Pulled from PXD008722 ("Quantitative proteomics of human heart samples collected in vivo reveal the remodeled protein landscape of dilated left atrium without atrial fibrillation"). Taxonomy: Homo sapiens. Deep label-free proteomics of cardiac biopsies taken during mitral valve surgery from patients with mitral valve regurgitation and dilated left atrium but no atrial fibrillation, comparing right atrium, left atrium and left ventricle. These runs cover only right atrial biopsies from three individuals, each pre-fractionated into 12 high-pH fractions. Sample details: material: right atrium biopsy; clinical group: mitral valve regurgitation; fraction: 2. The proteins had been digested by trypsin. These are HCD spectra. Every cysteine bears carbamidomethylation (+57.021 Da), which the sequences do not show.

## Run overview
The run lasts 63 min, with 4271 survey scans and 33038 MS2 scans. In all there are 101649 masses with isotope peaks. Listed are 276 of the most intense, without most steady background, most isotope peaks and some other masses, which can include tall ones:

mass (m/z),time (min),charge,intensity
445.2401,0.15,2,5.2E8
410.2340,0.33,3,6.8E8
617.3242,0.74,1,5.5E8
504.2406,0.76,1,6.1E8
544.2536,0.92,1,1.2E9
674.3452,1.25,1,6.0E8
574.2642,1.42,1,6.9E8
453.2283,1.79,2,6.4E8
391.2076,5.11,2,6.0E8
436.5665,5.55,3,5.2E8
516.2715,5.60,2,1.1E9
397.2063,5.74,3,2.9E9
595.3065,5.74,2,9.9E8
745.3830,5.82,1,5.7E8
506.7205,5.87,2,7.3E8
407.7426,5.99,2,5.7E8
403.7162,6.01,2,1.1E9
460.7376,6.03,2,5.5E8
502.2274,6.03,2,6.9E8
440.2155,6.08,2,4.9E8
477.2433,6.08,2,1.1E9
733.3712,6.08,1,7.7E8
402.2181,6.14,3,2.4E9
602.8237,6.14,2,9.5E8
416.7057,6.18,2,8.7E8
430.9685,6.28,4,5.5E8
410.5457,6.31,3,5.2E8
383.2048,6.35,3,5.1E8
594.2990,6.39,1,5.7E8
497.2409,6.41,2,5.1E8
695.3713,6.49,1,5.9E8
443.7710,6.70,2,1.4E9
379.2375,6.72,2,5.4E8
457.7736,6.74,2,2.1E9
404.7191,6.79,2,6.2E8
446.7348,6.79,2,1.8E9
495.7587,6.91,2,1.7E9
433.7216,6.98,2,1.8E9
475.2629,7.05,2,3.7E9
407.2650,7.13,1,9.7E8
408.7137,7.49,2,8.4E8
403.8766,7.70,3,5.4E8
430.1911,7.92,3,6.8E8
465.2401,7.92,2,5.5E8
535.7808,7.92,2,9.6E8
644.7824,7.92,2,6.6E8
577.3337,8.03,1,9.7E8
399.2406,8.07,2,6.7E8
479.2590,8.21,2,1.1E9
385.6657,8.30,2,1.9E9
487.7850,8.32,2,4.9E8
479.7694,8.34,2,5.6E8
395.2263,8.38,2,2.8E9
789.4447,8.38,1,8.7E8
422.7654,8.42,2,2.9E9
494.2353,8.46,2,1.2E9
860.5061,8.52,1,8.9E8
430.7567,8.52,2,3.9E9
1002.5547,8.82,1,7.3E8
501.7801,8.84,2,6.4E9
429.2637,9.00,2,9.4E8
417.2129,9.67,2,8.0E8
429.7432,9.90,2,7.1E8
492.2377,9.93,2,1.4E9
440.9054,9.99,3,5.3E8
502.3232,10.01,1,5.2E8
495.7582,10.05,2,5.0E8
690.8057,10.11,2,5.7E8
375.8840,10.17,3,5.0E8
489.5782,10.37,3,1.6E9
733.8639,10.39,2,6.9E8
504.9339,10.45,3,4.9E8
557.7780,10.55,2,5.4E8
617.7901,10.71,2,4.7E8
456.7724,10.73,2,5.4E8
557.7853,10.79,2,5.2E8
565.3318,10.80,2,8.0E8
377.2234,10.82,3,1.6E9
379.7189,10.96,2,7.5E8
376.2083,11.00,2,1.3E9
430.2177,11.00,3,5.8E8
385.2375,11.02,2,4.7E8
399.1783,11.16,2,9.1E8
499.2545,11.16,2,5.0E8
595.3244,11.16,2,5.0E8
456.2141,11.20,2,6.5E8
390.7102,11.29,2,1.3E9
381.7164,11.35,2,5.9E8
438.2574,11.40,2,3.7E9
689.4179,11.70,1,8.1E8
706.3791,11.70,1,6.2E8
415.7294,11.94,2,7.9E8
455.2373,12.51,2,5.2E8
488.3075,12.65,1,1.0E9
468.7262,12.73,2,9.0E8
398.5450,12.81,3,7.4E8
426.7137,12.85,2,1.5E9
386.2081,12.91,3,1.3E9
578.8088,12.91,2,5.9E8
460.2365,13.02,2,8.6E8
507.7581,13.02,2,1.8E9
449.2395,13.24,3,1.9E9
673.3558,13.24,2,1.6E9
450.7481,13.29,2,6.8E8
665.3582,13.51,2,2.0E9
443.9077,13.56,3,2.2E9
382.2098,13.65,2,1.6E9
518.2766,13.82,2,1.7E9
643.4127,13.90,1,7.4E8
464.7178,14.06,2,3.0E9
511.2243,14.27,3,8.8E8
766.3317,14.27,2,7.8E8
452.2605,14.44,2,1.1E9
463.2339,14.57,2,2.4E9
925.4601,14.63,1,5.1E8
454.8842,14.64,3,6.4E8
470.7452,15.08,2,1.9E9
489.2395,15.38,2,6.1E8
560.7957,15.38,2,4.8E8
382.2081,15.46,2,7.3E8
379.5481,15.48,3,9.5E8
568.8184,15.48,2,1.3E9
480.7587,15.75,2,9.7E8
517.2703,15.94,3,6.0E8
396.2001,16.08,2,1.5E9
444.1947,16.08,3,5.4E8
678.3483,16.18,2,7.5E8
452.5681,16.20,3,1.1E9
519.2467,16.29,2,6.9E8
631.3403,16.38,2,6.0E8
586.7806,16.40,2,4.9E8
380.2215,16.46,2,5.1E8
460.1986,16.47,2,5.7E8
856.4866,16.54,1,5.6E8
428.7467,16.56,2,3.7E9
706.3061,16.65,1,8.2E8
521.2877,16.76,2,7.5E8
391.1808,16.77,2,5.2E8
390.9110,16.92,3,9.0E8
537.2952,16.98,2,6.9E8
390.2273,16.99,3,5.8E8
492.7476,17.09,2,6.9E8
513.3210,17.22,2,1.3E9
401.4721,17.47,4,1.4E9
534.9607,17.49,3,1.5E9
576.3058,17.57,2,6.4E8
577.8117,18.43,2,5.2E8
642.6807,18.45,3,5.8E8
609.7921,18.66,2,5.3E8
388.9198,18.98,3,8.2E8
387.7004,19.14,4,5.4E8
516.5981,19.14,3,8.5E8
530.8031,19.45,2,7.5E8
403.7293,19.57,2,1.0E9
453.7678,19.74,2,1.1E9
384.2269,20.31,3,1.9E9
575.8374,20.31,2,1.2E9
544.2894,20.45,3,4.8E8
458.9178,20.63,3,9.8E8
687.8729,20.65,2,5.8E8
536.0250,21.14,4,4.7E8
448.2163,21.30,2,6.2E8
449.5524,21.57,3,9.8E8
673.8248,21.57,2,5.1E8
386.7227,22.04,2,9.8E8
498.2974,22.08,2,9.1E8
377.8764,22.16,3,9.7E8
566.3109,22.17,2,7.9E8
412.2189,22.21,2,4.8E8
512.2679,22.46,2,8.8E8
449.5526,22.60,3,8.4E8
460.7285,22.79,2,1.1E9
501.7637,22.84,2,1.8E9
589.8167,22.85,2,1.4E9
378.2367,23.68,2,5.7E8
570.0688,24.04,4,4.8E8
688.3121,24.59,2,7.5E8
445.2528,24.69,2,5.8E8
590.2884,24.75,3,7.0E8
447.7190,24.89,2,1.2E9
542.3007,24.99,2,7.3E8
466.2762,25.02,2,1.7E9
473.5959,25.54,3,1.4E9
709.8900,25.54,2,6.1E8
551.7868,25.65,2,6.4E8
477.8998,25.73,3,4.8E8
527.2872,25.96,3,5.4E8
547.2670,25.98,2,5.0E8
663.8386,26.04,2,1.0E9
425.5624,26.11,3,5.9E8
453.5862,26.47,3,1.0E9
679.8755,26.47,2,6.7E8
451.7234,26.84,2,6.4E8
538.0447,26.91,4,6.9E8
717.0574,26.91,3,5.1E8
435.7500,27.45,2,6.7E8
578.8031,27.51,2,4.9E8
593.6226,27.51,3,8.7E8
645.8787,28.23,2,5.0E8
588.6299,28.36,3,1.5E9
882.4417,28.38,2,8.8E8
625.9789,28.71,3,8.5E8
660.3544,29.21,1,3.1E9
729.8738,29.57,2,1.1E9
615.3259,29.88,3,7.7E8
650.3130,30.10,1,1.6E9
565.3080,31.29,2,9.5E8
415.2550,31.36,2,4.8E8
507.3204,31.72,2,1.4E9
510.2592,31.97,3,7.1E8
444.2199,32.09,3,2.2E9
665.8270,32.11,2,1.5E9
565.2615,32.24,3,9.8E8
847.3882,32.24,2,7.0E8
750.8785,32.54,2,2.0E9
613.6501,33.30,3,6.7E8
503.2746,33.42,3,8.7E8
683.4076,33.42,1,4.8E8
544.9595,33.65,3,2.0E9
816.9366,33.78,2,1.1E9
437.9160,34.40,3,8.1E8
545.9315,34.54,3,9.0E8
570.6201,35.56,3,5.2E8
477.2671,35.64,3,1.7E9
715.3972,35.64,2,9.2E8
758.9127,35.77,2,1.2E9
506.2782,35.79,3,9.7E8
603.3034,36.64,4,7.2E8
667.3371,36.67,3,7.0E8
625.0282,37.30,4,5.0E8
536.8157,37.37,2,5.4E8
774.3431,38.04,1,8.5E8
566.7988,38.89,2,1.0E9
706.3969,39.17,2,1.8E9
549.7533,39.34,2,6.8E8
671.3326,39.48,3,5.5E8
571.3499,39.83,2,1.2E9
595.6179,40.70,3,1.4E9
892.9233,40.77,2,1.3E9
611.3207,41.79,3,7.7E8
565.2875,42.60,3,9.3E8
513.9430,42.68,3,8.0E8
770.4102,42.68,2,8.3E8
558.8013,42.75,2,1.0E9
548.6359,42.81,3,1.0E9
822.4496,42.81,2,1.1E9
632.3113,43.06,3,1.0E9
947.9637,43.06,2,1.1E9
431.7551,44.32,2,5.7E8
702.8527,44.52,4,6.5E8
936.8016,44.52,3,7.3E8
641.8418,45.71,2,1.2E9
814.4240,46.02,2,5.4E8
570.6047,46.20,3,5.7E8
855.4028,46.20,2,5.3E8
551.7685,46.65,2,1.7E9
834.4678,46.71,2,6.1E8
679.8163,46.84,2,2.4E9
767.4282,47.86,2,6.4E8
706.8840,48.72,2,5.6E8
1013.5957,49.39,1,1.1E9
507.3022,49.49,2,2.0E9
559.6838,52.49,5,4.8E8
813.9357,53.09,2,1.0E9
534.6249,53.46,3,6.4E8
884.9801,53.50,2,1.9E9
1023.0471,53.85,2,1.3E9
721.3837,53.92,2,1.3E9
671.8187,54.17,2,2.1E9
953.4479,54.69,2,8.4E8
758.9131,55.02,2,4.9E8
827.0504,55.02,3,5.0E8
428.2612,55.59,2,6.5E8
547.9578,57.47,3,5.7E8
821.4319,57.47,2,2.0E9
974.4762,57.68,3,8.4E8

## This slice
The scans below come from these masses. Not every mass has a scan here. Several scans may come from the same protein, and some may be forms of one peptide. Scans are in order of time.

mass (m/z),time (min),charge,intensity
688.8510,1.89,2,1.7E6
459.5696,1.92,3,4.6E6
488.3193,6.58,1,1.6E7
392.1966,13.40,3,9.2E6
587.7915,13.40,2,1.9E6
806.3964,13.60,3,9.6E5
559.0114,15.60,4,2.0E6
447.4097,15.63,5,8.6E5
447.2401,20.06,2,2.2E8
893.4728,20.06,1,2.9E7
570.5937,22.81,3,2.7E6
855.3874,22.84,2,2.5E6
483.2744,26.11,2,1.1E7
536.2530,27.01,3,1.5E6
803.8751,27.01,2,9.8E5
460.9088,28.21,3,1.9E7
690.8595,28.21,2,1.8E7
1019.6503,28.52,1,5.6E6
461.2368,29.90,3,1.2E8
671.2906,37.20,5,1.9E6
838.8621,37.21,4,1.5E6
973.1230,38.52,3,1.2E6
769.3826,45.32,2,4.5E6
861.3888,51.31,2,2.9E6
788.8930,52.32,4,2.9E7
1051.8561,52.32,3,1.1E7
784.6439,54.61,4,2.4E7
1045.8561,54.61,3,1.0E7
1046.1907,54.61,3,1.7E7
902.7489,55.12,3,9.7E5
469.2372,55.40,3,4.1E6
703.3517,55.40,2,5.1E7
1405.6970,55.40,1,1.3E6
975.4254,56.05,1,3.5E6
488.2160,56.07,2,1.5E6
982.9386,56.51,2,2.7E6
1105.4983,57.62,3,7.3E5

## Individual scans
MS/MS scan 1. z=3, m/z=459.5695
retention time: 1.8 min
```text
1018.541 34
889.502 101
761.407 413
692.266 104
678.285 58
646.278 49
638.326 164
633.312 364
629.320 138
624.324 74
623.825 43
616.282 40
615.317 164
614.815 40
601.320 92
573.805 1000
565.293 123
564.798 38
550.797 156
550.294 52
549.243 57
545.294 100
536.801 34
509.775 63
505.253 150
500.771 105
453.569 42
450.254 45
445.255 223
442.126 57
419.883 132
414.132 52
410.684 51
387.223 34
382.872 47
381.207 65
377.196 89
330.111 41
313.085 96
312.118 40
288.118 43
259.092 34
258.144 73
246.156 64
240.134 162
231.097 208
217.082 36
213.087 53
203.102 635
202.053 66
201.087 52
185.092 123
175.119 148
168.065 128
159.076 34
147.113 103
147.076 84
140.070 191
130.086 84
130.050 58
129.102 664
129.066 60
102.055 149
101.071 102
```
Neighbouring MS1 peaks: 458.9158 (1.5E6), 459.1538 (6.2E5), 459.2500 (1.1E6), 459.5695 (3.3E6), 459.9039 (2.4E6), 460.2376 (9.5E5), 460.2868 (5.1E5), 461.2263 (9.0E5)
Candidate: TEGAEKKQQMAR
Reliability: very high
Assigned peaks: 175.119 y1, 246.156 y2, 377.196 y3, 505.253 y4, 633.312 y5, 761.407 y6, 381.207 y6²⁺, 889.502 y7, 445.255 y7²⁺, 1018.541 y8, 509.775 y8²⁺, 545.294 y9²⁺, 573.805 y10²⁺, 382.872 y10³⁺, 638.326 y11²⁺, 231.097 b2, 288.118 b3, 500.771 y8-H2O²⁺, 564.798 y10-H2O²⁺, 565.293 y10-NH3²⁺, 629.320 y11-H2O²⁺, 213.087 b2-H2O, 203.102 a2, 453.569 parent-H2O³⁺, 129.066 GA internal, 201.087 AE internal, 240.134 EK-H2O internal, 258.144 EK internal, 101.071 imm. Q, 102.055 imm. E

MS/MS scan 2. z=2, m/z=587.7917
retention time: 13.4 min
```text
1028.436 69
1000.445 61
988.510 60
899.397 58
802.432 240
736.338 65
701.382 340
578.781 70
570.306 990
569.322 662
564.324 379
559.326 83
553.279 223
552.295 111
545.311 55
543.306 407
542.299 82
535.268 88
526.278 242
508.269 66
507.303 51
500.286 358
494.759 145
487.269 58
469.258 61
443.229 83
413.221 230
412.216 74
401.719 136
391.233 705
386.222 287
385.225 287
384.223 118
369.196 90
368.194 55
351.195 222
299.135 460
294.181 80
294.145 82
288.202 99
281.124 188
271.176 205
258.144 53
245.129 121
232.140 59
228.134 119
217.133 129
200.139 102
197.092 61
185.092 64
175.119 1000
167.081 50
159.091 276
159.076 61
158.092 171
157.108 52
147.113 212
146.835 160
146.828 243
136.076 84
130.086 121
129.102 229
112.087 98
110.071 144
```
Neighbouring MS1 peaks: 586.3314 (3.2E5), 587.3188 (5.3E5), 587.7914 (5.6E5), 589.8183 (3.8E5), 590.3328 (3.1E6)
Candidate: GEWTHGFKGR
Reliability: very high
Assigned peaks: 175.119 y1, 232.140 y2, 507.303 y4, 564.324 y5, 701.382 y6, 351.195 y6²⁺, 802.432 y7, 401.719 y7²⁺, 988.510 y8, 494.759 y8²⁺, 157.108 y1-H2O, 158.092 y1-NH3, 159.076 a2, 578.781 parent-H2O²⁺, 110.071 imm. H, 112.087 imm. R-NH3, 159.091 imm. W

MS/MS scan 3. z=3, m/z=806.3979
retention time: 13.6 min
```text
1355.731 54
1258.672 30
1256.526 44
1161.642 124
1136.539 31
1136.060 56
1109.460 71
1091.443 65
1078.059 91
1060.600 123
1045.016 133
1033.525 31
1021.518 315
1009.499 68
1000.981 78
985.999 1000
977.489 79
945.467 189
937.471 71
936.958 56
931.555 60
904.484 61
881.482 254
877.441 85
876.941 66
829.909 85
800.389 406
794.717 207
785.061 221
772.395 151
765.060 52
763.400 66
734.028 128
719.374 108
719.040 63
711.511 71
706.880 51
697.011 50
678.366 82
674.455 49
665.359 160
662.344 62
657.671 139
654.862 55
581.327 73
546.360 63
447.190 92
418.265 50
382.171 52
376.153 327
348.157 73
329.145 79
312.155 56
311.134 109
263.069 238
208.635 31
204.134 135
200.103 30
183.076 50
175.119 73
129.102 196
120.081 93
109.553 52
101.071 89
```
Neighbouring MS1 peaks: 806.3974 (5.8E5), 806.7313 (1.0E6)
Candidate: EAQAQHNNSEFTEEQKKTIGK
Reliability: very high
Assigned peaks: 204.134 y2, 418.265 y4, 546.360 y5, 674.455 y6, 931.555 y8, 1060.600 y9, 1161.642 y10, 581.327 y10²⁺, 654.862 y11²⁺, 876.941 y15²⁺, 945.467 y16²⁺, 1009.499 y17²⁺, 1045.016 y18²⁺, 697.011 y18³⁺, 329.145 b3, 1109.460 b10, 1256.526 b11, 129.102 y1-H2O, 936.958 y16-NH3²⁺, 1000.981 y17-NH3²⁺, 1136.060 y20-NH3²⁺, 183.076 b2-H2O, 311.134 b3-H2O, 382.171 b4-H2O, 1091.443 b10-H2O, 800.389 parent-H2O³⁺, 101.071 imm. Q, 120.081 imm. F, 877.441 y15²⁺ iso1

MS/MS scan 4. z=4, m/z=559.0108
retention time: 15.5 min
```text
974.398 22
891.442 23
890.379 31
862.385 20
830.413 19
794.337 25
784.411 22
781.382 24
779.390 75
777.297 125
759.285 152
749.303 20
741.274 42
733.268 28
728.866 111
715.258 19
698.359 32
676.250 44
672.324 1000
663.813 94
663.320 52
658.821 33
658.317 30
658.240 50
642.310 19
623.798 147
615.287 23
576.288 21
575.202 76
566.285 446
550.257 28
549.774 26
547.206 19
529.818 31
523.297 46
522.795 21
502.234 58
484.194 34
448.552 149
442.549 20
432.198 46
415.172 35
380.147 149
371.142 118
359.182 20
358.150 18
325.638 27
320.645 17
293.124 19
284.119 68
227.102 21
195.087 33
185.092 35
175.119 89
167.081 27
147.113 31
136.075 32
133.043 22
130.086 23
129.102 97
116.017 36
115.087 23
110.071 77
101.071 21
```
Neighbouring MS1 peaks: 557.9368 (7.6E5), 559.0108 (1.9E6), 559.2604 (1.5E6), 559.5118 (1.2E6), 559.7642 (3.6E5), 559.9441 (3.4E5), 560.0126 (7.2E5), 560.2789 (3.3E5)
Candidate: HGYGCTTLPDGHREEGKYR
Reliability: very high
Assigned peaks: 175.119 y1, 523.297 y4, 781.382 y6, 566.285 y9²⁺, 623.798 y10²⁺, 672.324 y11²⁺, 448.552 y11³⁺, 728.866 y12²⁺, 779.390 y13²⁺, 195.087 b2, 358.150 b3, 415.172 b4, 575.202 b5, 676.250 b6, 777.297 b7, 890.379 b8, 615.287 y10-NH3²⁺, 663.320 y11-H2O²⁺, 663.813 y11-NH3²⁺, 658.240 b6-H2O, 759.285 b7-H2O, 380.147 b7-H2O²⁺, 547.206 a5, 749.303 a7, 862.385 a8, 110.071 imm. H, 133.043 imm. C(cam), 136.075 imm. Y

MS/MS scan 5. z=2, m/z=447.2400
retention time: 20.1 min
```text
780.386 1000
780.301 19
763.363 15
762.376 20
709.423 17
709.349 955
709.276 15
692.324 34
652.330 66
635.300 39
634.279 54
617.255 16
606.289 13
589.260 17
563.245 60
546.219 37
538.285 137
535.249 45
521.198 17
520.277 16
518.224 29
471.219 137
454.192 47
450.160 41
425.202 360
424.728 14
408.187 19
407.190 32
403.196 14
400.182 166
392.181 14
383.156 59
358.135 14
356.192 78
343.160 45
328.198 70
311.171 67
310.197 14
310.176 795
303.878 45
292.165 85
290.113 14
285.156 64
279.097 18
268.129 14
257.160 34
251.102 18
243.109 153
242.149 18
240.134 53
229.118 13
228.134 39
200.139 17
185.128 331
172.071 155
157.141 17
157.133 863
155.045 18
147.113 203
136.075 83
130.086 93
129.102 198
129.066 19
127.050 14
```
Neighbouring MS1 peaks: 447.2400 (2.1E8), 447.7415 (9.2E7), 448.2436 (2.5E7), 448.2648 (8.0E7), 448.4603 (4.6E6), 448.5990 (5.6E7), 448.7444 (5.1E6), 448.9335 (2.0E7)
Candidate: LAGNIDYK
Reliability: very high
Assigned peaks: 147.113 y1, 310.176 y2, 425.202 y3, 538.285 y4, 652.330 y5, 709.349 y6, 780.386 y7, 185.128 b2, 242.149 b3, 356.192 b4, 129.102 y1-H2O, 130.086 y1-NH3, 292.165 y2-H2O, 407.190 y3-H2O, 520.277 y4-H2O, 635.300 y5-NH3, 692.324 y6-NH3, 762.376 y7-H2O, 763.363 y7-NH3, 157.133 a2, 328.198 a4, 129.066 AG internal, 172.071 GN internal, 200.139 NI-CO internal, 228.134 NI internal, 229.118 ID internal, 243.109 AGN internal, 251.102 DY-CO internal, 279.097 DY internal, 285.156 GNI internal, 343.160 NID internal, 392.181 IDY internal, 400.182 GNID internal, 136.075 imm. Y

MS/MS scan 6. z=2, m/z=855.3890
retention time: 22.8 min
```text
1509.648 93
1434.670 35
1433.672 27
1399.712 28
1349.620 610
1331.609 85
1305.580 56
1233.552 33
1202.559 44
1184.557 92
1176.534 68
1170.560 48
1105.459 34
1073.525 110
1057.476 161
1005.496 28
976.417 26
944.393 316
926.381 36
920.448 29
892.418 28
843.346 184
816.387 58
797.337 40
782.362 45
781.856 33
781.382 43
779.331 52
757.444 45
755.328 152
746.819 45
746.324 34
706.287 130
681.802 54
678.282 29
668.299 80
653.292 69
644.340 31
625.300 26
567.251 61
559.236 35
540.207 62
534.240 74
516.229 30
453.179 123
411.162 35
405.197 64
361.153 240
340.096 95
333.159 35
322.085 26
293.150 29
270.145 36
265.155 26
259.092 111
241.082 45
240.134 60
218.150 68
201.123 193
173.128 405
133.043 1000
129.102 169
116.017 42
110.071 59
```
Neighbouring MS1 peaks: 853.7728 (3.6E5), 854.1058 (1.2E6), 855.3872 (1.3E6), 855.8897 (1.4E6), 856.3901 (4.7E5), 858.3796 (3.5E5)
Candidate: no confident match

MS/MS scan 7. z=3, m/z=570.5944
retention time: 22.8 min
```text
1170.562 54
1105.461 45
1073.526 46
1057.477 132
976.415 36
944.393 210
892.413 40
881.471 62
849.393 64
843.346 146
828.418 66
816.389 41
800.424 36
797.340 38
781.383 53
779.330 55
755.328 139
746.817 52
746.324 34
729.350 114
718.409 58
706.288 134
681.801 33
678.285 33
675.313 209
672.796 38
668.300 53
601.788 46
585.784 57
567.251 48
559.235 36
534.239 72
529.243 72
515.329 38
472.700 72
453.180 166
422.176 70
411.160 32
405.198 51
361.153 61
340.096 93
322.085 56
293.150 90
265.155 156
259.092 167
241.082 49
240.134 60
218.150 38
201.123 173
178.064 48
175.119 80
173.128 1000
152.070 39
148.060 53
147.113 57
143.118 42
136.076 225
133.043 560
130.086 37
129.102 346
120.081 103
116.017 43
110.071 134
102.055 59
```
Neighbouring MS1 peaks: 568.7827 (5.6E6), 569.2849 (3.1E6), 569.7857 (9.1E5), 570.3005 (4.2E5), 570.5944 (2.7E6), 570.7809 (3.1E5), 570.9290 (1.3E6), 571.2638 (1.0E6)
Candidate: unassigned

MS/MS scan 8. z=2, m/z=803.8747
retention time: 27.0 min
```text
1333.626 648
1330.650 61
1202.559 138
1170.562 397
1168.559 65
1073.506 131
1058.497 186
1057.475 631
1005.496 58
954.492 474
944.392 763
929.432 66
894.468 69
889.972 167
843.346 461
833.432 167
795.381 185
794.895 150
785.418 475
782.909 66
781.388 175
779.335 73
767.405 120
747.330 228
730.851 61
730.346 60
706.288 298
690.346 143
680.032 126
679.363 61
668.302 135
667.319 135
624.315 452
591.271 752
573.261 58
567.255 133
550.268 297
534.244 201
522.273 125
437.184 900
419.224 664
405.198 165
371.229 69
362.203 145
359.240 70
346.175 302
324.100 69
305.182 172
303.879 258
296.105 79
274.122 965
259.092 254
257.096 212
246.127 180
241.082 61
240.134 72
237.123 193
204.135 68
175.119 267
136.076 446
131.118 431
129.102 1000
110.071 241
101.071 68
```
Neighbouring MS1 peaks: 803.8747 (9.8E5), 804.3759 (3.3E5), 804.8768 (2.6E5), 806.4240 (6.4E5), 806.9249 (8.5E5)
Candidate: LCYIITHGDEKEE
Reliability: very high
Assigned peaks: 405.198 y3, 534.244 y4, 706.288 y6, 843.346 y7, 944.392 y8, 1057.475 y9, 1170.562 y10, 1333.626 y11, 667.319 y11²⁺, 747.330 y12²⁺, 274.122 b2, 437.184 b3, 550.268 b4, 1073.506 b9, 1202.559 b10, 1330.650 b11, 730.346 b12²⁺, 259.092 y2-H2O, 246.127 a2, 522.273 a4, 296.105 CY-CO internal, 324.100 CY internal, 110.071 imm. H, 136.076 imm. Y, 730.851 b12²⁺ iso1

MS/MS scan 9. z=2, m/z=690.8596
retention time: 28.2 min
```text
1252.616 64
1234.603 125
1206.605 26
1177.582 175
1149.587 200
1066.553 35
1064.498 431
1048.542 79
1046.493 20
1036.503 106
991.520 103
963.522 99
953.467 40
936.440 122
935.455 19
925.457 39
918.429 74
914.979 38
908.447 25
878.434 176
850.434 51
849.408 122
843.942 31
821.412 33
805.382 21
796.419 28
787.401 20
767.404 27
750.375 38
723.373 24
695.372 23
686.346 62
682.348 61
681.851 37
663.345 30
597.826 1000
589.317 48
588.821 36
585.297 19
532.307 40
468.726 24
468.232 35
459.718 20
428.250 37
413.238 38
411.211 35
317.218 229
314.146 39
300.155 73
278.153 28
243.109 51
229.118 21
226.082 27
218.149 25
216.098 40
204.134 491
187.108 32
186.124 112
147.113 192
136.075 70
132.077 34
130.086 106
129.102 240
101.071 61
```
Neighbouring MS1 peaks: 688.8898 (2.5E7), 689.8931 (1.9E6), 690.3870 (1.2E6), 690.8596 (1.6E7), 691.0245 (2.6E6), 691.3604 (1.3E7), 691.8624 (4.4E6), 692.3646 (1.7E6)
Candidate: ADLRETYSQLGK
Reliability: very high
Assigned peaks: 147.113 y1, 204.134 y2, 317.218 y3, 532.307 y5, 695.372 y6, 796.419 y7, 925.457 y8, 597.826 y10²⁺, 300.155 b3, 585.297 b5, 686.346 b6, 849.408 b7, 936.440 b8, 468.726 b8²⁺, 1064.498 b9, 1177.582 b10, 1234.603 b11, 129.102 y1-H2O, 130.086 y1-NH3, 186.124 y2-H2O, 187.108 y2-NH3, 428.250 y4-NH3, 588.821 y10-H2O²⁺, 589.317 y10-NH3²⁺, 918.429 b8-H2O, 459.718 b8-H2O²⁺, 1046.493 b9-H2O, 821.412 a7, 908.447 a8, 1036.503 a9, 1149.587 a10, 1206.605 a11, 681.851 parent-H2O²⁺, 682.348 parent-NH3²⁺, 216.098 SQ internal, 229.118 DL internal, 101.071 imm. Q, 136.075 imm. Y

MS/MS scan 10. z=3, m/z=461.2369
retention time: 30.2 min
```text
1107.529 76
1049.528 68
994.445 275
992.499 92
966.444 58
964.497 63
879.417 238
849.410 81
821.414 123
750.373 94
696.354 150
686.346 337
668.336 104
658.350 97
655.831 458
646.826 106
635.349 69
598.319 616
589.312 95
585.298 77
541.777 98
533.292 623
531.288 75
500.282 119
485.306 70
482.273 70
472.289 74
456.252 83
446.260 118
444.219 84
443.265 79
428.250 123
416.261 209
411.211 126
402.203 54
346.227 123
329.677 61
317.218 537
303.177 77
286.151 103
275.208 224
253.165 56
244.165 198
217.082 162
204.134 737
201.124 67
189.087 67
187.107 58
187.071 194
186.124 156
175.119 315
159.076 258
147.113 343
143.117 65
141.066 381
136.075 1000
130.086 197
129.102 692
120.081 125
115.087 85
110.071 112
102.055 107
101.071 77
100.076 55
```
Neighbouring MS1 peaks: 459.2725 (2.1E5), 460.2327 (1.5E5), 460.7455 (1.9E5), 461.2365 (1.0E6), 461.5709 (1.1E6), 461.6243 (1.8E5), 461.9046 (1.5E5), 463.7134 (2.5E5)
Against scan 9, this peptide measures about 0.98 Da heavier. Recurring here: scan 9's b5, b6, b7, y1, y2 and y3. Shifted by that mass, divided by the ion's charge: that scan's y5 to 533.292, y6 to 696.354, y10²⁺ to 598.319.
Candidate: ADLRETYSQ[Deamidated]LGK
Reliability: very high
Assigned peaks: 147.113 y1, 204.134 y2, 317.218 y3, 446.260 y4, 533.292 y5, 696.354 y6, 541.777 y9²⁺, 598.319 y10²⁺, 655.831 y11²⁺, 187.071 b2, 456.252 b4, 585.298 b5, 686.346 b6, 849.410 b7, 129.102 y1-H2O, 130.086 y1-NH3, 186.124 y2-H2O, 187.107 y2-NH3, 428.250 y4-H2O, 589.312 y10-H2O²⁺, 646.826 y11-H2O²⁺, 668.336 b6-H2O, 159.076 a2, 658.350 a6, 821.414 a7, 189.087 SQ[Deamidated]-CO internal, 217.082 SQ[Deamidated] internal, 286.151 RE internal, 500.282 LRET internal, 102.055 imm. E, 136.075 imm. Y

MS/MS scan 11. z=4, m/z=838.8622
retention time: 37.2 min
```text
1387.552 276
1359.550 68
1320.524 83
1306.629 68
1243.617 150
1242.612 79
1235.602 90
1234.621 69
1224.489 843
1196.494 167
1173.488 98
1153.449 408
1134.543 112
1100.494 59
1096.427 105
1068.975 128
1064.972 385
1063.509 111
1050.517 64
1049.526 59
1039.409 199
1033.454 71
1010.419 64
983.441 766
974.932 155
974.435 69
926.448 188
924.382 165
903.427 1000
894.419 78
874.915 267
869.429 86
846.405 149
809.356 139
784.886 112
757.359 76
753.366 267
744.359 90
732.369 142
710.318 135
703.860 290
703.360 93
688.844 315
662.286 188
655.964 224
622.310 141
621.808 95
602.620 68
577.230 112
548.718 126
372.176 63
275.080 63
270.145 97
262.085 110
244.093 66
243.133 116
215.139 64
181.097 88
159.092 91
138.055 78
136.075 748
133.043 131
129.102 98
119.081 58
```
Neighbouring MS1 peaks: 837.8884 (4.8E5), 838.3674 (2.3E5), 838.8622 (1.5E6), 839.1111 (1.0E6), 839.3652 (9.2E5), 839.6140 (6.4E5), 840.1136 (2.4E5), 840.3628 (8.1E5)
Candidate: [Acetyl]-SGGRFDFDDGGAYCGGWEGGKAHGHGLCTGPK
Reliability: very high
Assigned peaks: 732.369 y7, 869.429 y8, 926.448 y9, 1063.509 y10, 1134.543 y11, 688.844 y14²⁺, 753.366 y15²⁺, 846.405 y16²⁺, 874.915 y17²⁺, 903.427 y18²⁺, 602.620 y18³⁺, 983.441 y19²⁺, 655.964 y19³⁺, 1064.972 y20²⁺, 710.318 y20³⁺, 1100.494 y21²⁺, 244.093 b3, 662.286 b6, 809.356 b7, 924.382 b8, 1039.409 b9, 1096.427 b10, 548.718 b10²⁺, 1153.449 b11, 577.230 b11²⁺, 1224.489 b12, 1387.552 b13, 129.102 y1-H2O, 744.359 y15-H2O²⁺, 894.419 y18-H2O²⁺, 974.435 y19-H2O²⁺, 974.932 y19-NH3²⁺, 1196.494 a12, 1359.550 a13, 262.085 CT internal, 275.080 CGG internal, 133.043 imm. C(cam), 136.075 imm. Y, 159.092 imm. W

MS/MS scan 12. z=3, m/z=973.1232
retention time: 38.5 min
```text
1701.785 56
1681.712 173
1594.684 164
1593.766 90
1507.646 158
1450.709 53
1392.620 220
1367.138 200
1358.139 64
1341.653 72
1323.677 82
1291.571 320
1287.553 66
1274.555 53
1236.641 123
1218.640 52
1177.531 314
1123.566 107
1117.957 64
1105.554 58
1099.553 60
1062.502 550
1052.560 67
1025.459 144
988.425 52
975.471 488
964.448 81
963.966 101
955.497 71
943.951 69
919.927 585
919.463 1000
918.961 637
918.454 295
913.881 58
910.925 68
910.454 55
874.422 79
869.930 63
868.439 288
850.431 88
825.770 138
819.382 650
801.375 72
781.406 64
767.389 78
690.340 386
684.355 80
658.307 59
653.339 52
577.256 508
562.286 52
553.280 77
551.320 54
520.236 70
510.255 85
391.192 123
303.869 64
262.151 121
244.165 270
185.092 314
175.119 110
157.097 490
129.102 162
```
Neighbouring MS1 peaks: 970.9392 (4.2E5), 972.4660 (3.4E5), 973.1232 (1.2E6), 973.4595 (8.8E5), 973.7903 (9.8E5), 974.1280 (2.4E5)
Candidate: SPPDLKETPGTLSSDTNDSGVELGEESR
Reliability: very high
Assigned peaks: 175.119 y1, 262.151 y2, 391.192 y3, 520.236 y4, 577.256 y5, 690.340 y6, 819.382 y7, 918.454 y8, 975.471 y9, 1062.502 y10, 1177.531 y11, 1291.571 y12, 1392.620 y13, 1507.646 y14, 1594.684 y15, 1681.712 y16, 1025.459 y20²⁺, 1367.138 y26²⁺, 185.092 b2, 510.255 b5, 767.389 b7, 868.439 b8, 1123.566 b11, 562.286 b11²⁺, 1236.641 b12, 1323.677 b13, 801.375 y7-H2O, 1274.555 y12-NH3, 1358.139 y26-H2O²⁺, 850.431 b8-H2O, 1105.554 b11-H2O, 553.280 b11-H2O²⁺, 1218.640 b12-H2O, 653.339 b13-H2O²⁺, 157.097 a2, 551.320 PPDLK internal, 684.355 PDLKET internal

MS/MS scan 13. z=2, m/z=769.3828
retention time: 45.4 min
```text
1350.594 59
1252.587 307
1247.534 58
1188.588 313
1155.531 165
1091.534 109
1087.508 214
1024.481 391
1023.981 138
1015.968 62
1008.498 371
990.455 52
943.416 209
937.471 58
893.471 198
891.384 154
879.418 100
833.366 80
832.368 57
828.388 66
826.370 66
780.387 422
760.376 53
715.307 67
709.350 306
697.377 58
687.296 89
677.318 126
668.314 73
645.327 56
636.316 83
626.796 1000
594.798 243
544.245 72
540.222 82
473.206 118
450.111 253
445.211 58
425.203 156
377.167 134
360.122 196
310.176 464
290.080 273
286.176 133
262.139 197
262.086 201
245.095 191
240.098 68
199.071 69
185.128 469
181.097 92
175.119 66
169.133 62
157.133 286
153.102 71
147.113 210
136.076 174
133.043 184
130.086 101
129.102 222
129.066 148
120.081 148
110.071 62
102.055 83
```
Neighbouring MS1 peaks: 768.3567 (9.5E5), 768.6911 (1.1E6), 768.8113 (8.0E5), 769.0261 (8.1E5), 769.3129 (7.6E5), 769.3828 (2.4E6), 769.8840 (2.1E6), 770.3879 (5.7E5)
Against scan 5, this peptide measures about 644.29 Da heavier. Recurring here: that scan's y1, y2, y3, y6 and y7.
Candidate: ALTPM[Oxidation]DLAGNIDYK
Reliability: very high
Assigned peaks: 147.113 y1, 310.176 y2, 425.203 y3, 709.350 y6, 780.387 y7, 893.471 y8, 1008.498 y9, 1155.531 y10, 1252.587 y11, 626.796 y11²⁺, 677.318 y12²⁺, 185.128 b2, 286.176 b3, 129.102 y1-H2O, 130.086 y1-NH3, 1091.534 y10-CH4SO, 1188.588 y11-CH4SO, 594.798 y11-CH4SO²⁺, 668.314 y12-H2O²⁺, 157.133 a2, 760.376 parent-H2O²⁺, 129.066 AG internal, 245.095 PM[Oxidation] internal, 360.122 PM[Oxidation]D internal, 473.206 PM[Oxidation]DL internal, 544.245 PM[Oxidation]DLA internal, 136.076 imm. Y

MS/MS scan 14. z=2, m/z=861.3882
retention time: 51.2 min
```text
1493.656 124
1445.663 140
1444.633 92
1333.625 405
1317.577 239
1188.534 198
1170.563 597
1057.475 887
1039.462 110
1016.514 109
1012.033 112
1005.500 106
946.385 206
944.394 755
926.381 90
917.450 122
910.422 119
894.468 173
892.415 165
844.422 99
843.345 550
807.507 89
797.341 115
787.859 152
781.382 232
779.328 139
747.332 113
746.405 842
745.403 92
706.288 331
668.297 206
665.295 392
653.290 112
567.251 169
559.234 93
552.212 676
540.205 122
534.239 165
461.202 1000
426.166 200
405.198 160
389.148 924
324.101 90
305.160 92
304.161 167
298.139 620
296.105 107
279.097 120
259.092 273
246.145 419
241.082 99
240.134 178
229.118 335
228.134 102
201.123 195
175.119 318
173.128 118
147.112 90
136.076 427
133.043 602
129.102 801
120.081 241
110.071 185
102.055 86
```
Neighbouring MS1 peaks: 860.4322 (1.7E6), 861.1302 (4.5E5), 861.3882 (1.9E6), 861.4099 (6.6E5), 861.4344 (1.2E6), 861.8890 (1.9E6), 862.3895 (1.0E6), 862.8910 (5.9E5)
Compared with scan 8, the neutral mass is about 115.03 Da heavier. The peaks in common include that scan's y4, y6, y7, y8, y9, y10, y11 and y12²⁺. Moved by the same mass: that scan's b2 to 389.148 (b3 here), b3 to 552.212 (b4 here), b4 to 665.295 (b5 here), b9 to 1188.534 (b10 here), b10 to 1317.577 (b11 here).
Candidate: [Formyl]-SLCYIITHGDEKEE
Reliability: high
Assigned peaks: 405.198 y3, 534.239 y4, 706.288 y6, 843.345 y7, 944.394 y8, 1057.475 y9, 1170.563 y10, 1333.625 y11, 1493.656 y12, 747.332 y12²⁺, 229.118 b2, 389.148 b3, 552.212 b4, 665.295 b5, 1188.534 b10, 1317.577 b11, 1445.663 b12, 787.859 b13²⁺, 259.092 y2-H2O, 926.381 y8-H2O, 1039.462 y9-H2O, 201.123 a2, 296.105 CY-CO internal, 324.101 CY internal, 102.055 imm. E, 110.071 imm. H, 133.043 imm. C(cam), 136.076 imm. Y

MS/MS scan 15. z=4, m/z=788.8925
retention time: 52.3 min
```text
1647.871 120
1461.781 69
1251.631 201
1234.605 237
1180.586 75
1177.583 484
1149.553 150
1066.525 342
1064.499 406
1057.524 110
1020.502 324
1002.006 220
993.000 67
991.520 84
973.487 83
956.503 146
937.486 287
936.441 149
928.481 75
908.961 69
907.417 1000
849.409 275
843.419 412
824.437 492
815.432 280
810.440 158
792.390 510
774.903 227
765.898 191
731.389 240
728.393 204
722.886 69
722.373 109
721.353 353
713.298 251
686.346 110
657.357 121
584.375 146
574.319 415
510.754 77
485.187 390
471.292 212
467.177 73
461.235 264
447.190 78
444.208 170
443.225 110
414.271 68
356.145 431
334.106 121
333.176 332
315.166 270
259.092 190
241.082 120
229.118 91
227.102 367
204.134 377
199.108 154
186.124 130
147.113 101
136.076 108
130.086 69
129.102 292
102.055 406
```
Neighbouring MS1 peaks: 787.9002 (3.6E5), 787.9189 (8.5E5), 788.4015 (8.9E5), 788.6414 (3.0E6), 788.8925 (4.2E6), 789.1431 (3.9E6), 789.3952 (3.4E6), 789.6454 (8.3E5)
Candidate: ADLRETYSQLGKVSVPEEELDAM[Oxidation]LQEGK via the M+1 peak
Reliability: very high
Assigned peaks: 147.113 y1, 204.134 y2, 333.176 y3, 461.235 y4, 574.319 y5, 721.353 y6, 792.390 y7, 907.417 y8, 1020.502 y9, 510.754 y9²⁺, 1149.553 y10, 686.346 b6, 849.409 b7, 936.441 b8, 1064.499 b9, 1177.583 b10, 1234.605 b11, 731.389 b13²⁺, 774.903 b14²⁺, 1647.871 b15, 824.437 b15²⁺, 937.486 b17²⁺, 1002.006 b18²⁺, 1066.525 b19²⁺, 1180.586 b21²⁺, 129.102 y1-H2O, 130.086 y1-NH3, 186.124 y2-H2O, 315.166 y3-H2O, 443.225 y4-H2O, 444.208 y4-NH3, 657.357 y6-CH4SO, 728.393 y7-CH4SO, 843.419 y8-CH4SO, 956.503 y9-CH4SO, 765.898 b14-H2O²⁺, 815.432 b15-H2O²⁺, 928.481 b17-H2O²⁺, 993.000 b18-H2O²⁺, 1057.524 b19-H2O²⁺, 199.108 PE-CO internal, 227.102 PE internal, 229.118 DL internal, 241.082 EE-H2O internal, 259.092 EE internal, 334.106 DAM[Oxidation] internal, 356.145 PEE internal, 414.271 KVSV internal, 447.190 LDAM[Oxidation] internal, 485.187 PEEE internal, 713.298 PEEELD internal, 102.055 imm. E, 136.076 imm. Y

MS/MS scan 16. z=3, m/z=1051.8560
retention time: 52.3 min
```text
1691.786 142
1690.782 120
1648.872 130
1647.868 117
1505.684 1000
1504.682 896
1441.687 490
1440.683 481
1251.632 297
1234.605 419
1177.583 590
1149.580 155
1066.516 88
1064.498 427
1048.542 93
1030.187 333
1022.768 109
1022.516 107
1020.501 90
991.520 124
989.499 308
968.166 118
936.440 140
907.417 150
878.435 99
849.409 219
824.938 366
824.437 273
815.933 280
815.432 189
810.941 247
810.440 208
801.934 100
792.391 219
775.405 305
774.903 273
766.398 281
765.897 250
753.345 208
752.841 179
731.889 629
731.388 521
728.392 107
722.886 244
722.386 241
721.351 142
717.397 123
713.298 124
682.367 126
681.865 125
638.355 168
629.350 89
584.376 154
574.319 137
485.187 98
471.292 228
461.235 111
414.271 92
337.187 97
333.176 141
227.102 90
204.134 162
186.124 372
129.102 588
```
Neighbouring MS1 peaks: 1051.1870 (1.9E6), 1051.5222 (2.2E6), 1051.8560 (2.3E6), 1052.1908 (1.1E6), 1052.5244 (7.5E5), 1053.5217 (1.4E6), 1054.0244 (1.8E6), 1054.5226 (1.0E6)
Candidate: ADLRETYSQLGKVSVPEEELDAM[Oxidation]LQEGK via the M+2 peak
Reliability: very high
Assigned peaks: 204.134 y2, 333.176 y3, 461.235 y4, 574.319 y5, 721.351 y6, 792.391 y7, 907.417 y8, 1020.501 y9, 1504.682 y13, 752.841 y13²⁺, 1690.782 y15, 849.409 b7, 936.440 b8, 1064.498 b9, 1177.583 b10, 1234.605 b11, 731.388 b13²⁺, 774.903 b14²⁺, 1647.868 b15, 824.437 b15²⁺, 129.102 y1-H2O, 186.124 y2-H2O, 728.392 y7-CH4SO, 1440.683 y13-CH4SO, 722.386 b13-H2O²⁺, 765.897 b14-H2O²⁺, 815.432 b15-H2O²⁺, 1149.580 a10, 227.102 PE internal, 414.271 KVSV internal, 485.187 PEEE internal, 713.298 PEEELD internal, 722.886 b13-H2O²⁺ iso1, 731.889 b13²⁺ iso1, 753.345 y13²⁺ iso1, 766.398 b14-H2O²⁺ iso1, 775.405 b14²⁺ iso1, 815.933 b15-H2O²⁺ iso1, 824.938 b15²⁺ iso1, 1441.687 y13-CH4SO iso1, 1505.684 y13 iso1, 1648.872 b15 iso1, 1691.786 y15 iso1

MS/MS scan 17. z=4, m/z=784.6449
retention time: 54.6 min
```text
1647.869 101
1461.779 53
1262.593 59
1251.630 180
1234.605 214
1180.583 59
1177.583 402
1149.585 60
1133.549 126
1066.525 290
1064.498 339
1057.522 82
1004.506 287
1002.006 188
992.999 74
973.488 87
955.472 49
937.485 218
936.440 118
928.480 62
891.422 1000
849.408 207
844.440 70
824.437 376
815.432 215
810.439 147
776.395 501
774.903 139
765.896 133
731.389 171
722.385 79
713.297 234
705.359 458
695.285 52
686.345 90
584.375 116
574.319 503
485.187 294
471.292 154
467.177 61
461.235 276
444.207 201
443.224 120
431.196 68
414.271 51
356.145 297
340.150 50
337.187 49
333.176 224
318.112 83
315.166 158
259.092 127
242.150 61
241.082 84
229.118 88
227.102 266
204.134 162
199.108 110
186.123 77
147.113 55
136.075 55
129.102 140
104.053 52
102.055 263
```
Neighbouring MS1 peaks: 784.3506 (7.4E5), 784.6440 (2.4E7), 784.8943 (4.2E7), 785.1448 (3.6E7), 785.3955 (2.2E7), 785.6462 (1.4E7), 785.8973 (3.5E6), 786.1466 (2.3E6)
Against scan 9, this peptide measures about 1754.85 Da heavier. The peaks in common include that scan's b6, b7, b8, b9, b10, b11, y1 and y2.
Candidate: ADLRETYSQLGKVSVPEEELDAMLQEGK
Reliability: very high
Assigned peaks: 147.113 y1, 204.134 y2, 333.176 y3, 461.235 y4, 574.319 y5, 705.359 y6, 776.395 y7, 891.422 y8, 1004.506 y9, 1133.549 y10, 1262.593 y11, 686.345 b6, 849.408 b7, 936.440 b8, 1064.498 b9, 1177.583 b10, 1234.605 b11, 1461.779 b13, 731.389 b13²⁺, 774.903 b14²⁺, 1647.869 b15, 824.437 b15²⁺, 937.485 b17²⁺, 1002.006 b18²⁺, 1066.525 b19²⁺, 1180.583 b21²⁺, 129.102 y1-H2O, 186.123 y2-H2O, 315.166 y3-H2O, 443.224 y4-H2O, 444.207 y4-NH3, 722.385 b13-H2O²⁺, 765.896 b14-H2O²⁺, 815.432 b15-H2O²⁺, 928.480 b17-H2O²⁺, 992.999 b18-H2O²⁺, 1057.522 b19-H2O²⁺, 1149.585 a10, 199.108 PE-CO internal, 227.102 PE internal, 229.118 DL internal, 241.082 EE-H2O internal, 242.150 QL internal, 259.092 EE internal, 318.112 DAM internal, 356.145 PEE internal, 414.271 KVSV internal, 431.196 LDAM internal, 485.187 PEEE internal, 713.297 PEEELD internal, 102.055 imm. E, 104.053 imm. M, 136.075 imm. Y

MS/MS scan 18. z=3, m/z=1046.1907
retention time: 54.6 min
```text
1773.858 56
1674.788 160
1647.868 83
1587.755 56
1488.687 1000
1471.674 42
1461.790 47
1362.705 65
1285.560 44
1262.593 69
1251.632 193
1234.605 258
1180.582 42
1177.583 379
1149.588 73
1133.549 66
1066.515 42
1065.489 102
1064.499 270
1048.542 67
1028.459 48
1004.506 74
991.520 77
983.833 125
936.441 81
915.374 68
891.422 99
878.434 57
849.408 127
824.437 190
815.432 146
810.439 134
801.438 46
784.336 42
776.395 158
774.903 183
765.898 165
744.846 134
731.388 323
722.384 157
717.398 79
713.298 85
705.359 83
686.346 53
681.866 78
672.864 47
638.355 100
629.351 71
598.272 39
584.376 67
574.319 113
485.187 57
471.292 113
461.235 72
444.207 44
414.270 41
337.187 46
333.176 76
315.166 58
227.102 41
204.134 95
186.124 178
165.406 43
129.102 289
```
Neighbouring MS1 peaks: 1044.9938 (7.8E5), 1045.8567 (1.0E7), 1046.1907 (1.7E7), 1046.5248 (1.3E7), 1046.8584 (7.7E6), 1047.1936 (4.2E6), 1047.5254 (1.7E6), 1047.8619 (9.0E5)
Candidate: ADLRETYSQLGKVSVPEEELDAMLQEGK via the M+1 peak
Reliability: very high
Assigned peaks: 204.134 y2, 333.176 y3, 461.235 y4, 574.319 y5, 705.359 y6, 776.395 y7, 891.422 y8, 1004.506 y9, 1133.549 y10, 1262.593 y11, 1488.687 y13, 744.846 y13²⁺, 1587.755 y14, 1674.788 y15, 1773.858 y16, 983.833 y26³⁺, 686.346 b6, 849.408 b7, 936.441 b8, 1064.499 b9, 1177.583 b10, 1234.605 b11, 1362.705 b12, 731.388 b13²⁺, 774.903 b14²⁺, 1647.868 b15, 824.437 b15²⁺, 1180.582 b21²⁺, 129.102 y1-H2O, 186.124 y2-H2O, 315.166 y3-H2O, 444.207 y4-NH3, 878.434 y16-H2O²⁺, 722.384 b13-H2O²⁺, 765.898 b14-H2O²⁺, 815.432 b15-H2O²⁺, 1149.588 a10, 227.102 PE internal, 414.270 KVSV internal, 485.187 PEEE internal, 598.272 PEEEL internal, 713.298 PEEELD internal

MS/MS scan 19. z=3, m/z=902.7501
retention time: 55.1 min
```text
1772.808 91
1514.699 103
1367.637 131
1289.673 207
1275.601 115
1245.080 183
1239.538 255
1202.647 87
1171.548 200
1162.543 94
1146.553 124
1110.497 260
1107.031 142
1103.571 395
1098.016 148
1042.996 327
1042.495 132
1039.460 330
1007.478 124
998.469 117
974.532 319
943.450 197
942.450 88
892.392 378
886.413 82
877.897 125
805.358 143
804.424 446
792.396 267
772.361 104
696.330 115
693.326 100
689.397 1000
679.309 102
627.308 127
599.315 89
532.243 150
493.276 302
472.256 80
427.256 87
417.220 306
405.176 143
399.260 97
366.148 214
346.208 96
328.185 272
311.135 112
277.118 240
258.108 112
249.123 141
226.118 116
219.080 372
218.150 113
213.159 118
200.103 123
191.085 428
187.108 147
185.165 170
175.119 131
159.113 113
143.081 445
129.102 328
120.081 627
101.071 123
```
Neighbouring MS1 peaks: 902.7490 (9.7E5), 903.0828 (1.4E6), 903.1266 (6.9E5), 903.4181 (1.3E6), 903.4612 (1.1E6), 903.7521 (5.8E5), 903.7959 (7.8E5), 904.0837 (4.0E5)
Candidate: SMFEQAQIQEFKEAFSCIDQNR
Reliability: very high
Assigned peaks: 175.119 y1, 417.220 y3, 532.243 y4, 805.358 y6, 892.392 y7, 1039.460 y8, 1110.497 y9, 1239.538 y10, 1367.637 y11, 1514.699 y12, 886.413 y14²⁺, 1042.495 y17²⁺, 219.080 b2, 366.148 b3, 877.897 y14-NH3²⁺, 998.469 y16-NH3²⁺, 1098.016 y18-NH3²⁺, 1162.543 y19-NH3²⁺, 191.085 a2, 405.176 FEQ internal, 101.071 imm. Q, 120.081 imm. F

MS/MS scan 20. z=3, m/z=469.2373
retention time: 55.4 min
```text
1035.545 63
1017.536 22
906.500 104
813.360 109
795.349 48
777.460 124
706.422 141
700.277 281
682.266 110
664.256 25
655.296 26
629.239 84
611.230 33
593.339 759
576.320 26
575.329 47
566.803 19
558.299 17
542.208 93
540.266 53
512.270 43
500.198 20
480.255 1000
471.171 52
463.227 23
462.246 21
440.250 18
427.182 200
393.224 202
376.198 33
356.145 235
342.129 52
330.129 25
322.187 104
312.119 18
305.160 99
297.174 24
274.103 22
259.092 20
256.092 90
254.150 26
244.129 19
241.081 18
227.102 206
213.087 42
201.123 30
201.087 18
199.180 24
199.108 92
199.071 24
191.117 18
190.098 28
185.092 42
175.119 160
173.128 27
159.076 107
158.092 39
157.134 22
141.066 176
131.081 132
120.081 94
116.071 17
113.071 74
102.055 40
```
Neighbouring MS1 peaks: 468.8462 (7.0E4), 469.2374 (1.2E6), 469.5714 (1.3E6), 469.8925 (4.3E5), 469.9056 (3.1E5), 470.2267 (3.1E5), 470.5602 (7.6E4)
Candidate: GTDPEEAILSAFR
Reliability: very high
Assigned peaks: 175.119 y1, 322.187 y2, 393.224 y3, 480.255 y4, 593.339 y5, 297.174 y5²⁺, 706.422 y6, 777.460 y7, 906.500 y8, 1035.545 y9, 566.803 y10²⁺, 159.076 b2, 274.103 b3, 500.198 b5, 629.239 b6, 700.277 b7, 813.360 b8, 158.092 y1-NH3, 305.160 y2-NH3, 376.198 y3-NH3, 462.246 y4-H2O, 575.329 y5-H2O, 1017.536 y9-H2O, 141.066 b2-H2O, 256.092 b3-H2O, 611.230 b6-H2O, 682.266 b7-H2O, 795.349 b8-H2O, 131.081 a2, 173.128 LS-CO internal, 185.092 DP-CO internal, 199.108 PE-CO internal, 201.087 EA internal, 201.123 LS internal, 213.087 DP internal, 227.102 PE internal, 241.081 EE-H2O internal, 259.092 EE internal, 312.119 EEA-H2O internal, 330.129 EEA internal, 342.129 DPE internal, 356.145 PEE internal, 427.182 PEEA internal, 471.171 DPEE internal, 540.266 PEEAI internal, 102.055 imm. E, 120.081 imm. F

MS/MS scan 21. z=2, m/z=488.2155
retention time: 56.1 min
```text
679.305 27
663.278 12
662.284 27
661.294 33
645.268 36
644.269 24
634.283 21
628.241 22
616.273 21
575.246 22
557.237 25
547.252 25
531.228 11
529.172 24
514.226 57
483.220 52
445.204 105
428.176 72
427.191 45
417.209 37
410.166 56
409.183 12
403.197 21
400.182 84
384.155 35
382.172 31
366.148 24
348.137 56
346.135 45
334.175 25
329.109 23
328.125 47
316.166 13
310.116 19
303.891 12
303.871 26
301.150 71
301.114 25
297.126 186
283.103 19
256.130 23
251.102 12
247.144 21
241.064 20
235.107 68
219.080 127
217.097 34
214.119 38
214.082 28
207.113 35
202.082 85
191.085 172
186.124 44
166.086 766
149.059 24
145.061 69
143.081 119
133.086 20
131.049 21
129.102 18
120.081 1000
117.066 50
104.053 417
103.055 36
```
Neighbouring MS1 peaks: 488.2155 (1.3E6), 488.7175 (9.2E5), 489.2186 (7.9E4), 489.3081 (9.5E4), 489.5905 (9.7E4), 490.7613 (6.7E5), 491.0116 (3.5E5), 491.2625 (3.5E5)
Candidate: GSSNVFSMF
Reliability: very high
Assigned peaks: 166.086 y1, 297.126 y2, 384.155 y3, 531.228 y4, 145.061 b2, 346.135 b4, 445.204 b5, 679.305 b7, 366.148 y3-H2O, 214.082 b3-H2O, 328.125 b4-H2O, 329.109 b4-NH3, 427.191 b5-H2O, 428.176 b5-NH3, 575.246 b6-NH3, 661.294 b7-H2O, 117.066 a2, 417.209 a5, 186.124 NV-CO internal, 191.085 SM-CO internal, 202.082 SN internal, 207.113 FS-CO internal, 214.119 NV internal, 217.097 FS-H2O internal, 219.080 SM internal, 235.107 FS internal, 247.144 VF internal, 301.150 SNV internal, 316.166 VFS-H2O internal, 334.175 VFS internal, 104.053 imm. M, 120.081 imm. F

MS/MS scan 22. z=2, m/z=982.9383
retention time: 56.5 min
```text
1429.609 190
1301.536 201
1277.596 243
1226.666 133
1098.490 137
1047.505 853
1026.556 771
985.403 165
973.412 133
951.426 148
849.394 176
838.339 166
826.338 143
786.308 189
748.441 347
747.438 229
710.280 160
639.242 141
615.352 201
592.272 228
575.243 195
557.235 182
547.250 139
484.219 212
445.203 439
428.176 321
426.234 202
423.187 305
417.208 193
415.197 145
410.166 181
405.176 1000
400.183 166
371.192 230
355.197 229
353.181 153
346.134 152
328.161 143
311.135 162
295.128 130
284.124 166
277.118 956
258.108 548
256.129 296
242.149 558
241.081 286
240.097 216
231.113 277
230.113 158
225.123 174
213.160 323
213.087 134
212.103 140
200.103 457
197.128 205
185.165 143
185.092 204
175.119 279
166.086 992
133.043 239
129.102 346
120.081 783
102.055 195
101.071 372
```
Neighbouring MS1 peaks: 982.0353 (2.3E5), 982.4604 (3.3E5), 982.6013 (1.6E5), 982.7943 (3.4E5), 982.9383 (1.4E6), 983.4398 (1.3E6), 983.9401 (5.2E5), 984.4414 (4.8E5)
Against scan 21, the neutral mass is about 989.45 Da heavier. The peaks in common include that scan's b4, b5 and y1.
Candidate: GSSNVFSM[Oxidation]FEQAQIQEF
Reliability: very high
Assigned peaks: 166.086 y1, 295.128 y2, 423.187 y3, 346.134 b4, 445.203 b5, 592.272 b6, 826.338 b8, 973.412 b9, 1301.536 b12, 1429.609 b13, 277.118 y2-H2O, 405.176 y3-H2O, 428.176 b5-NH3, 575.243 b6-NH3, 417.208 a5, 328.161 QAQ internal, 353.181 IQE-H2O internal, 371.192 IQE internal, 101.071 imm. Q, 102.055 imm. E, 120.081 imm. F

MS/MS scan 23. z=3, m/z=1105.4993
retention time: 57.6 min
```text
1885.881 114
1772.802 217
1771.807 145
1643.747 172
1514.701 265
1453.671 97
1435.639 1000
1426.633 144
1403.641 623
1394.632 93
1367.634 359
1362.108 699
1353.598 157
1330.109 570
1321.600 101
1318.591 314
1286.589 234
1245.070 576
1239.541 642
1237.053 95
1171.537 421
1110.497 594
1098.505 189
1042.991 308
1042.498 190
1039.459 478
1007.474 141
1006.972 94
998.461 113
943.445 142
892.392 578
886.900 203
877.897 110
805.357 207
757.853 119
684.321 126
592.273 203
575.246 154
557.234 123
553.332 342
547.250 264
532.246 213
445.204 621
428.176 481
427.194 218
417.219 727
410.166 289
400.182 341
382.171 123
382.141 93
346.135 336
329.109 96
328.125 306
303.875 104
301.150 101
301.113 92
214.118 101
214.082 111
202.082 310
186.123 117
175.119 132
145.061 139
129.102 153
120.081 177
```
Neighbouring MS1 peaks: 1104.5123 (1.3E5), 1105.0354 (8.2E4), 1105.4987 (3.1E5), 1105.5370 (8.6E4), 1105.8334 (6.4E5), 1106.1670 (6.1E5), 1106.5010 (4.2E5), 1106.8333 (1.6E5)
Compared with scan 22, the neutral mass is about 1349.61 Da heavier. Shared peaks include scan 22's b4, b5 and b6. Moved by the same mass: that scan's y3 to 1772.802 (y14 here).
Candidate: GSSNVFSM[Oxidation]FEQAQIQ[Deamidated]EFKEAFSCIDQNR
Reliability: high
Assigned peaks: 175.119 y1, 417.219 y3, 532.246 y4, 805.357 y6, 892.392 y7, 1039.459 y8, 1110.497 y9, 1239.541 y10, 1367.634 y11, 684.321 y11²⁺, 1514.701 y12, 757.853 y12²⁺, 1643.747 y13, 1772.802 y14, 886.900 y14²⁺, 1885.881 y15, 943.445 y15²⁺, 1007.474 y16²⁺, 1042.991 y17²⁺, 1171.537 y19²⁺, 1245.070 y20²⁺, 1318.591 y21²⁺, 1362.108 y22²⁺, 1435.639 y23²⁺, 145.061 b2, 346.135 b4, 445.204 b5, 592.273 b6, 877.897 y14-H2O²⁺, 998.461 y16-H2O²⁺, 1098.505 y18-NH3²⁺, 1286.589 y21-CH4SO²⁺, 1330.109 y22-CH4SO²⁺, 1353.598 y22-NH3²⁺, 1403.641 y23-CH4SO²⁺, 1426.633 y23-H2O²⁺, 214.082 b3-H2O, 328.125 b4-H2O, 329.109 b4-NH3, 427.194 b5-H2O, 428.176 b5-NH3, 575.246 b6-NH3, 186.123 NV-CO internal, 202.082 SN internal, 214.118 NV internal, 301.150 SNV internal, 382.141 FSM[Oxidation] internal, 120.081 imm. F

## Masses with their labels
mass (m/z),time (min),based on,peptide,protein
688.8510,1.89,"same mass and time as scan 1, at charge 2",TEGAEKKQQMAR,YWHAZ
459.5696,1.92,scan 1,TEGAEKKQQMAR,YWHAZ
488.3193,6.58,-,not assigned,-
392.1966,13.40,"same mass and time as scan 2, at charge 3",GEWTHGFKGR,JPH2 (or a close relative)
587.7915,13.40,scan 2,GEWTHGFKGR,JPH2 (or a close relative)
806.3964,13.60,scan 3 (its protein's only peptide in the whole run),EAQAQHNNSEFTEEQKKTIGK,AIDA (rests on one peptide)
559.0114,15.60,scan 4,HGYGCTTLPDGHREEGKYR,JPH2
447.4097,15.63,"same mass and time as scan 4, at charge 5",HGYGCTTLPDGHREEGKYR,JPH2
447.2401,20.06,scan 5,LAGNIDYK,MYL7
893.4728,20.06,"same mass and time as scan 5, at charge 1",LAGNIDYK,MYL7
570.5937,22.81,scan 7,not assigned,-
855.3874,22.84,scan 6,not assigned,-
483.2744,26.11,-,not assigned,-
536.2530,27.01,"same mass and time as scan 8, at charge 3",LCYIITHGDEKEE,MYL7
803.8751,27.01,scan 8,LCYIITHGDEKEE,MYL7
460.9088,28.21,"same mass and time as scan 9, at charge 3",ADLRETYSQLGK,MYL7
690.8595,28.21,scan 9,ADLRETYSQLGK,MYL7
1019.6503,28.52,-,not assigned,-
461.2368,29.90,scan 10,ADLRETYSQ[Deamidated]LGK,MYL7
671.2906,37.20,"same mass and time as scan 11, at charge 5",[Acetyl]-SGGRFDFDDGGAYCGGWEGGKAHGHGLCTGPK,JPH2
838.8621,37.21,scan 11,[Acetyl]-SGGRFDFDDGGAYCGGWEGGKAHGHGLCTGPK,JPH2
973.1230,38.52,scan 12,SPPDLKETPGTLSSDTNDSGVELGEESR,TACC1
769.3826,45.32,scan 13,ALTPM[Oxidation]DLAGNIDYK,MYL7
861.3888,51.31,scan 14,[Formyl]-SLCYIITHGDEKEE,MYL7
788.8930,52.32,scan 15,ADLRETYSQLGKVSVPEEELDAM[Oxidation]LQEGK via the M+1 peak,MYL7
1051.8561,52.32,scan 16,ADLRETYSQLGKVSVPEEELDAM[Oxidation]LQEGK via the M+2 peak,MYL7
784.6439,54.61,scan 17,ADLRETYSQLGKVSVPEEELDAMLQEGK,MYL7
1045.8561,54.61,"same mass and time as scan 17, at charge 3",ADLRETYSQLGKVSVPEEELDAMLQEGK,MYL7
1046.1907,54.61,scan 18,ADLRETYSQLGKVSVPEEELDAMLQEGK via the M+1 peak,MYL7
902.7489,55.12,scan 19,SMFEQAQIQEFKEAFSCIDQNR,MYL7
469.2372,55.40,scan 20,GTDPEEAILSAFR,MYL7
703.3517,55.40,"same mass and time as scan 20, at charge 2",GTDPEEAILSAFR,MYL7
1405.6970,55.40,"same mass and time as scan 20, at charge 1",GTDPEEAILSAFR,MYL7
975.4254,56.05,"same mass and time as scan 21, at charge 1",GSSNVFSMF,MYL7
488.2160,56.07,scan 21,GSSNVFSMF,MYL7
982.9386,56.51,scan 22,GSSNVFSM[Oxidation]FEQAQIQEF,MYL7
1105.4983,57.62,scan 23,GSSNVFSM[Oxidation]FEQAQIQ[Deamidated]EFKEAFSCIDQNR,MYL7

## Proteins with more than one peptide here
- Scans 2, 4 and 11: 3 peptides of Junctophilin-2 (JPH2, Q9BR39). These scans cover residues 2-33, 84-93 and 324-342 of its 696 residues. 1 of the peptides could also come from a close relative.
- Scans 5, 8, 9, 10, 13, 14, 15, 16, 17, 18, 19, 20, 21, 22 and 23: 11 peptides of Myosin regulatory light chain 2, atrial isoform (MYL7, Q01449). These scans cover residues 21-48, 55-82, 100-112 and 148-175 of its 175 residues.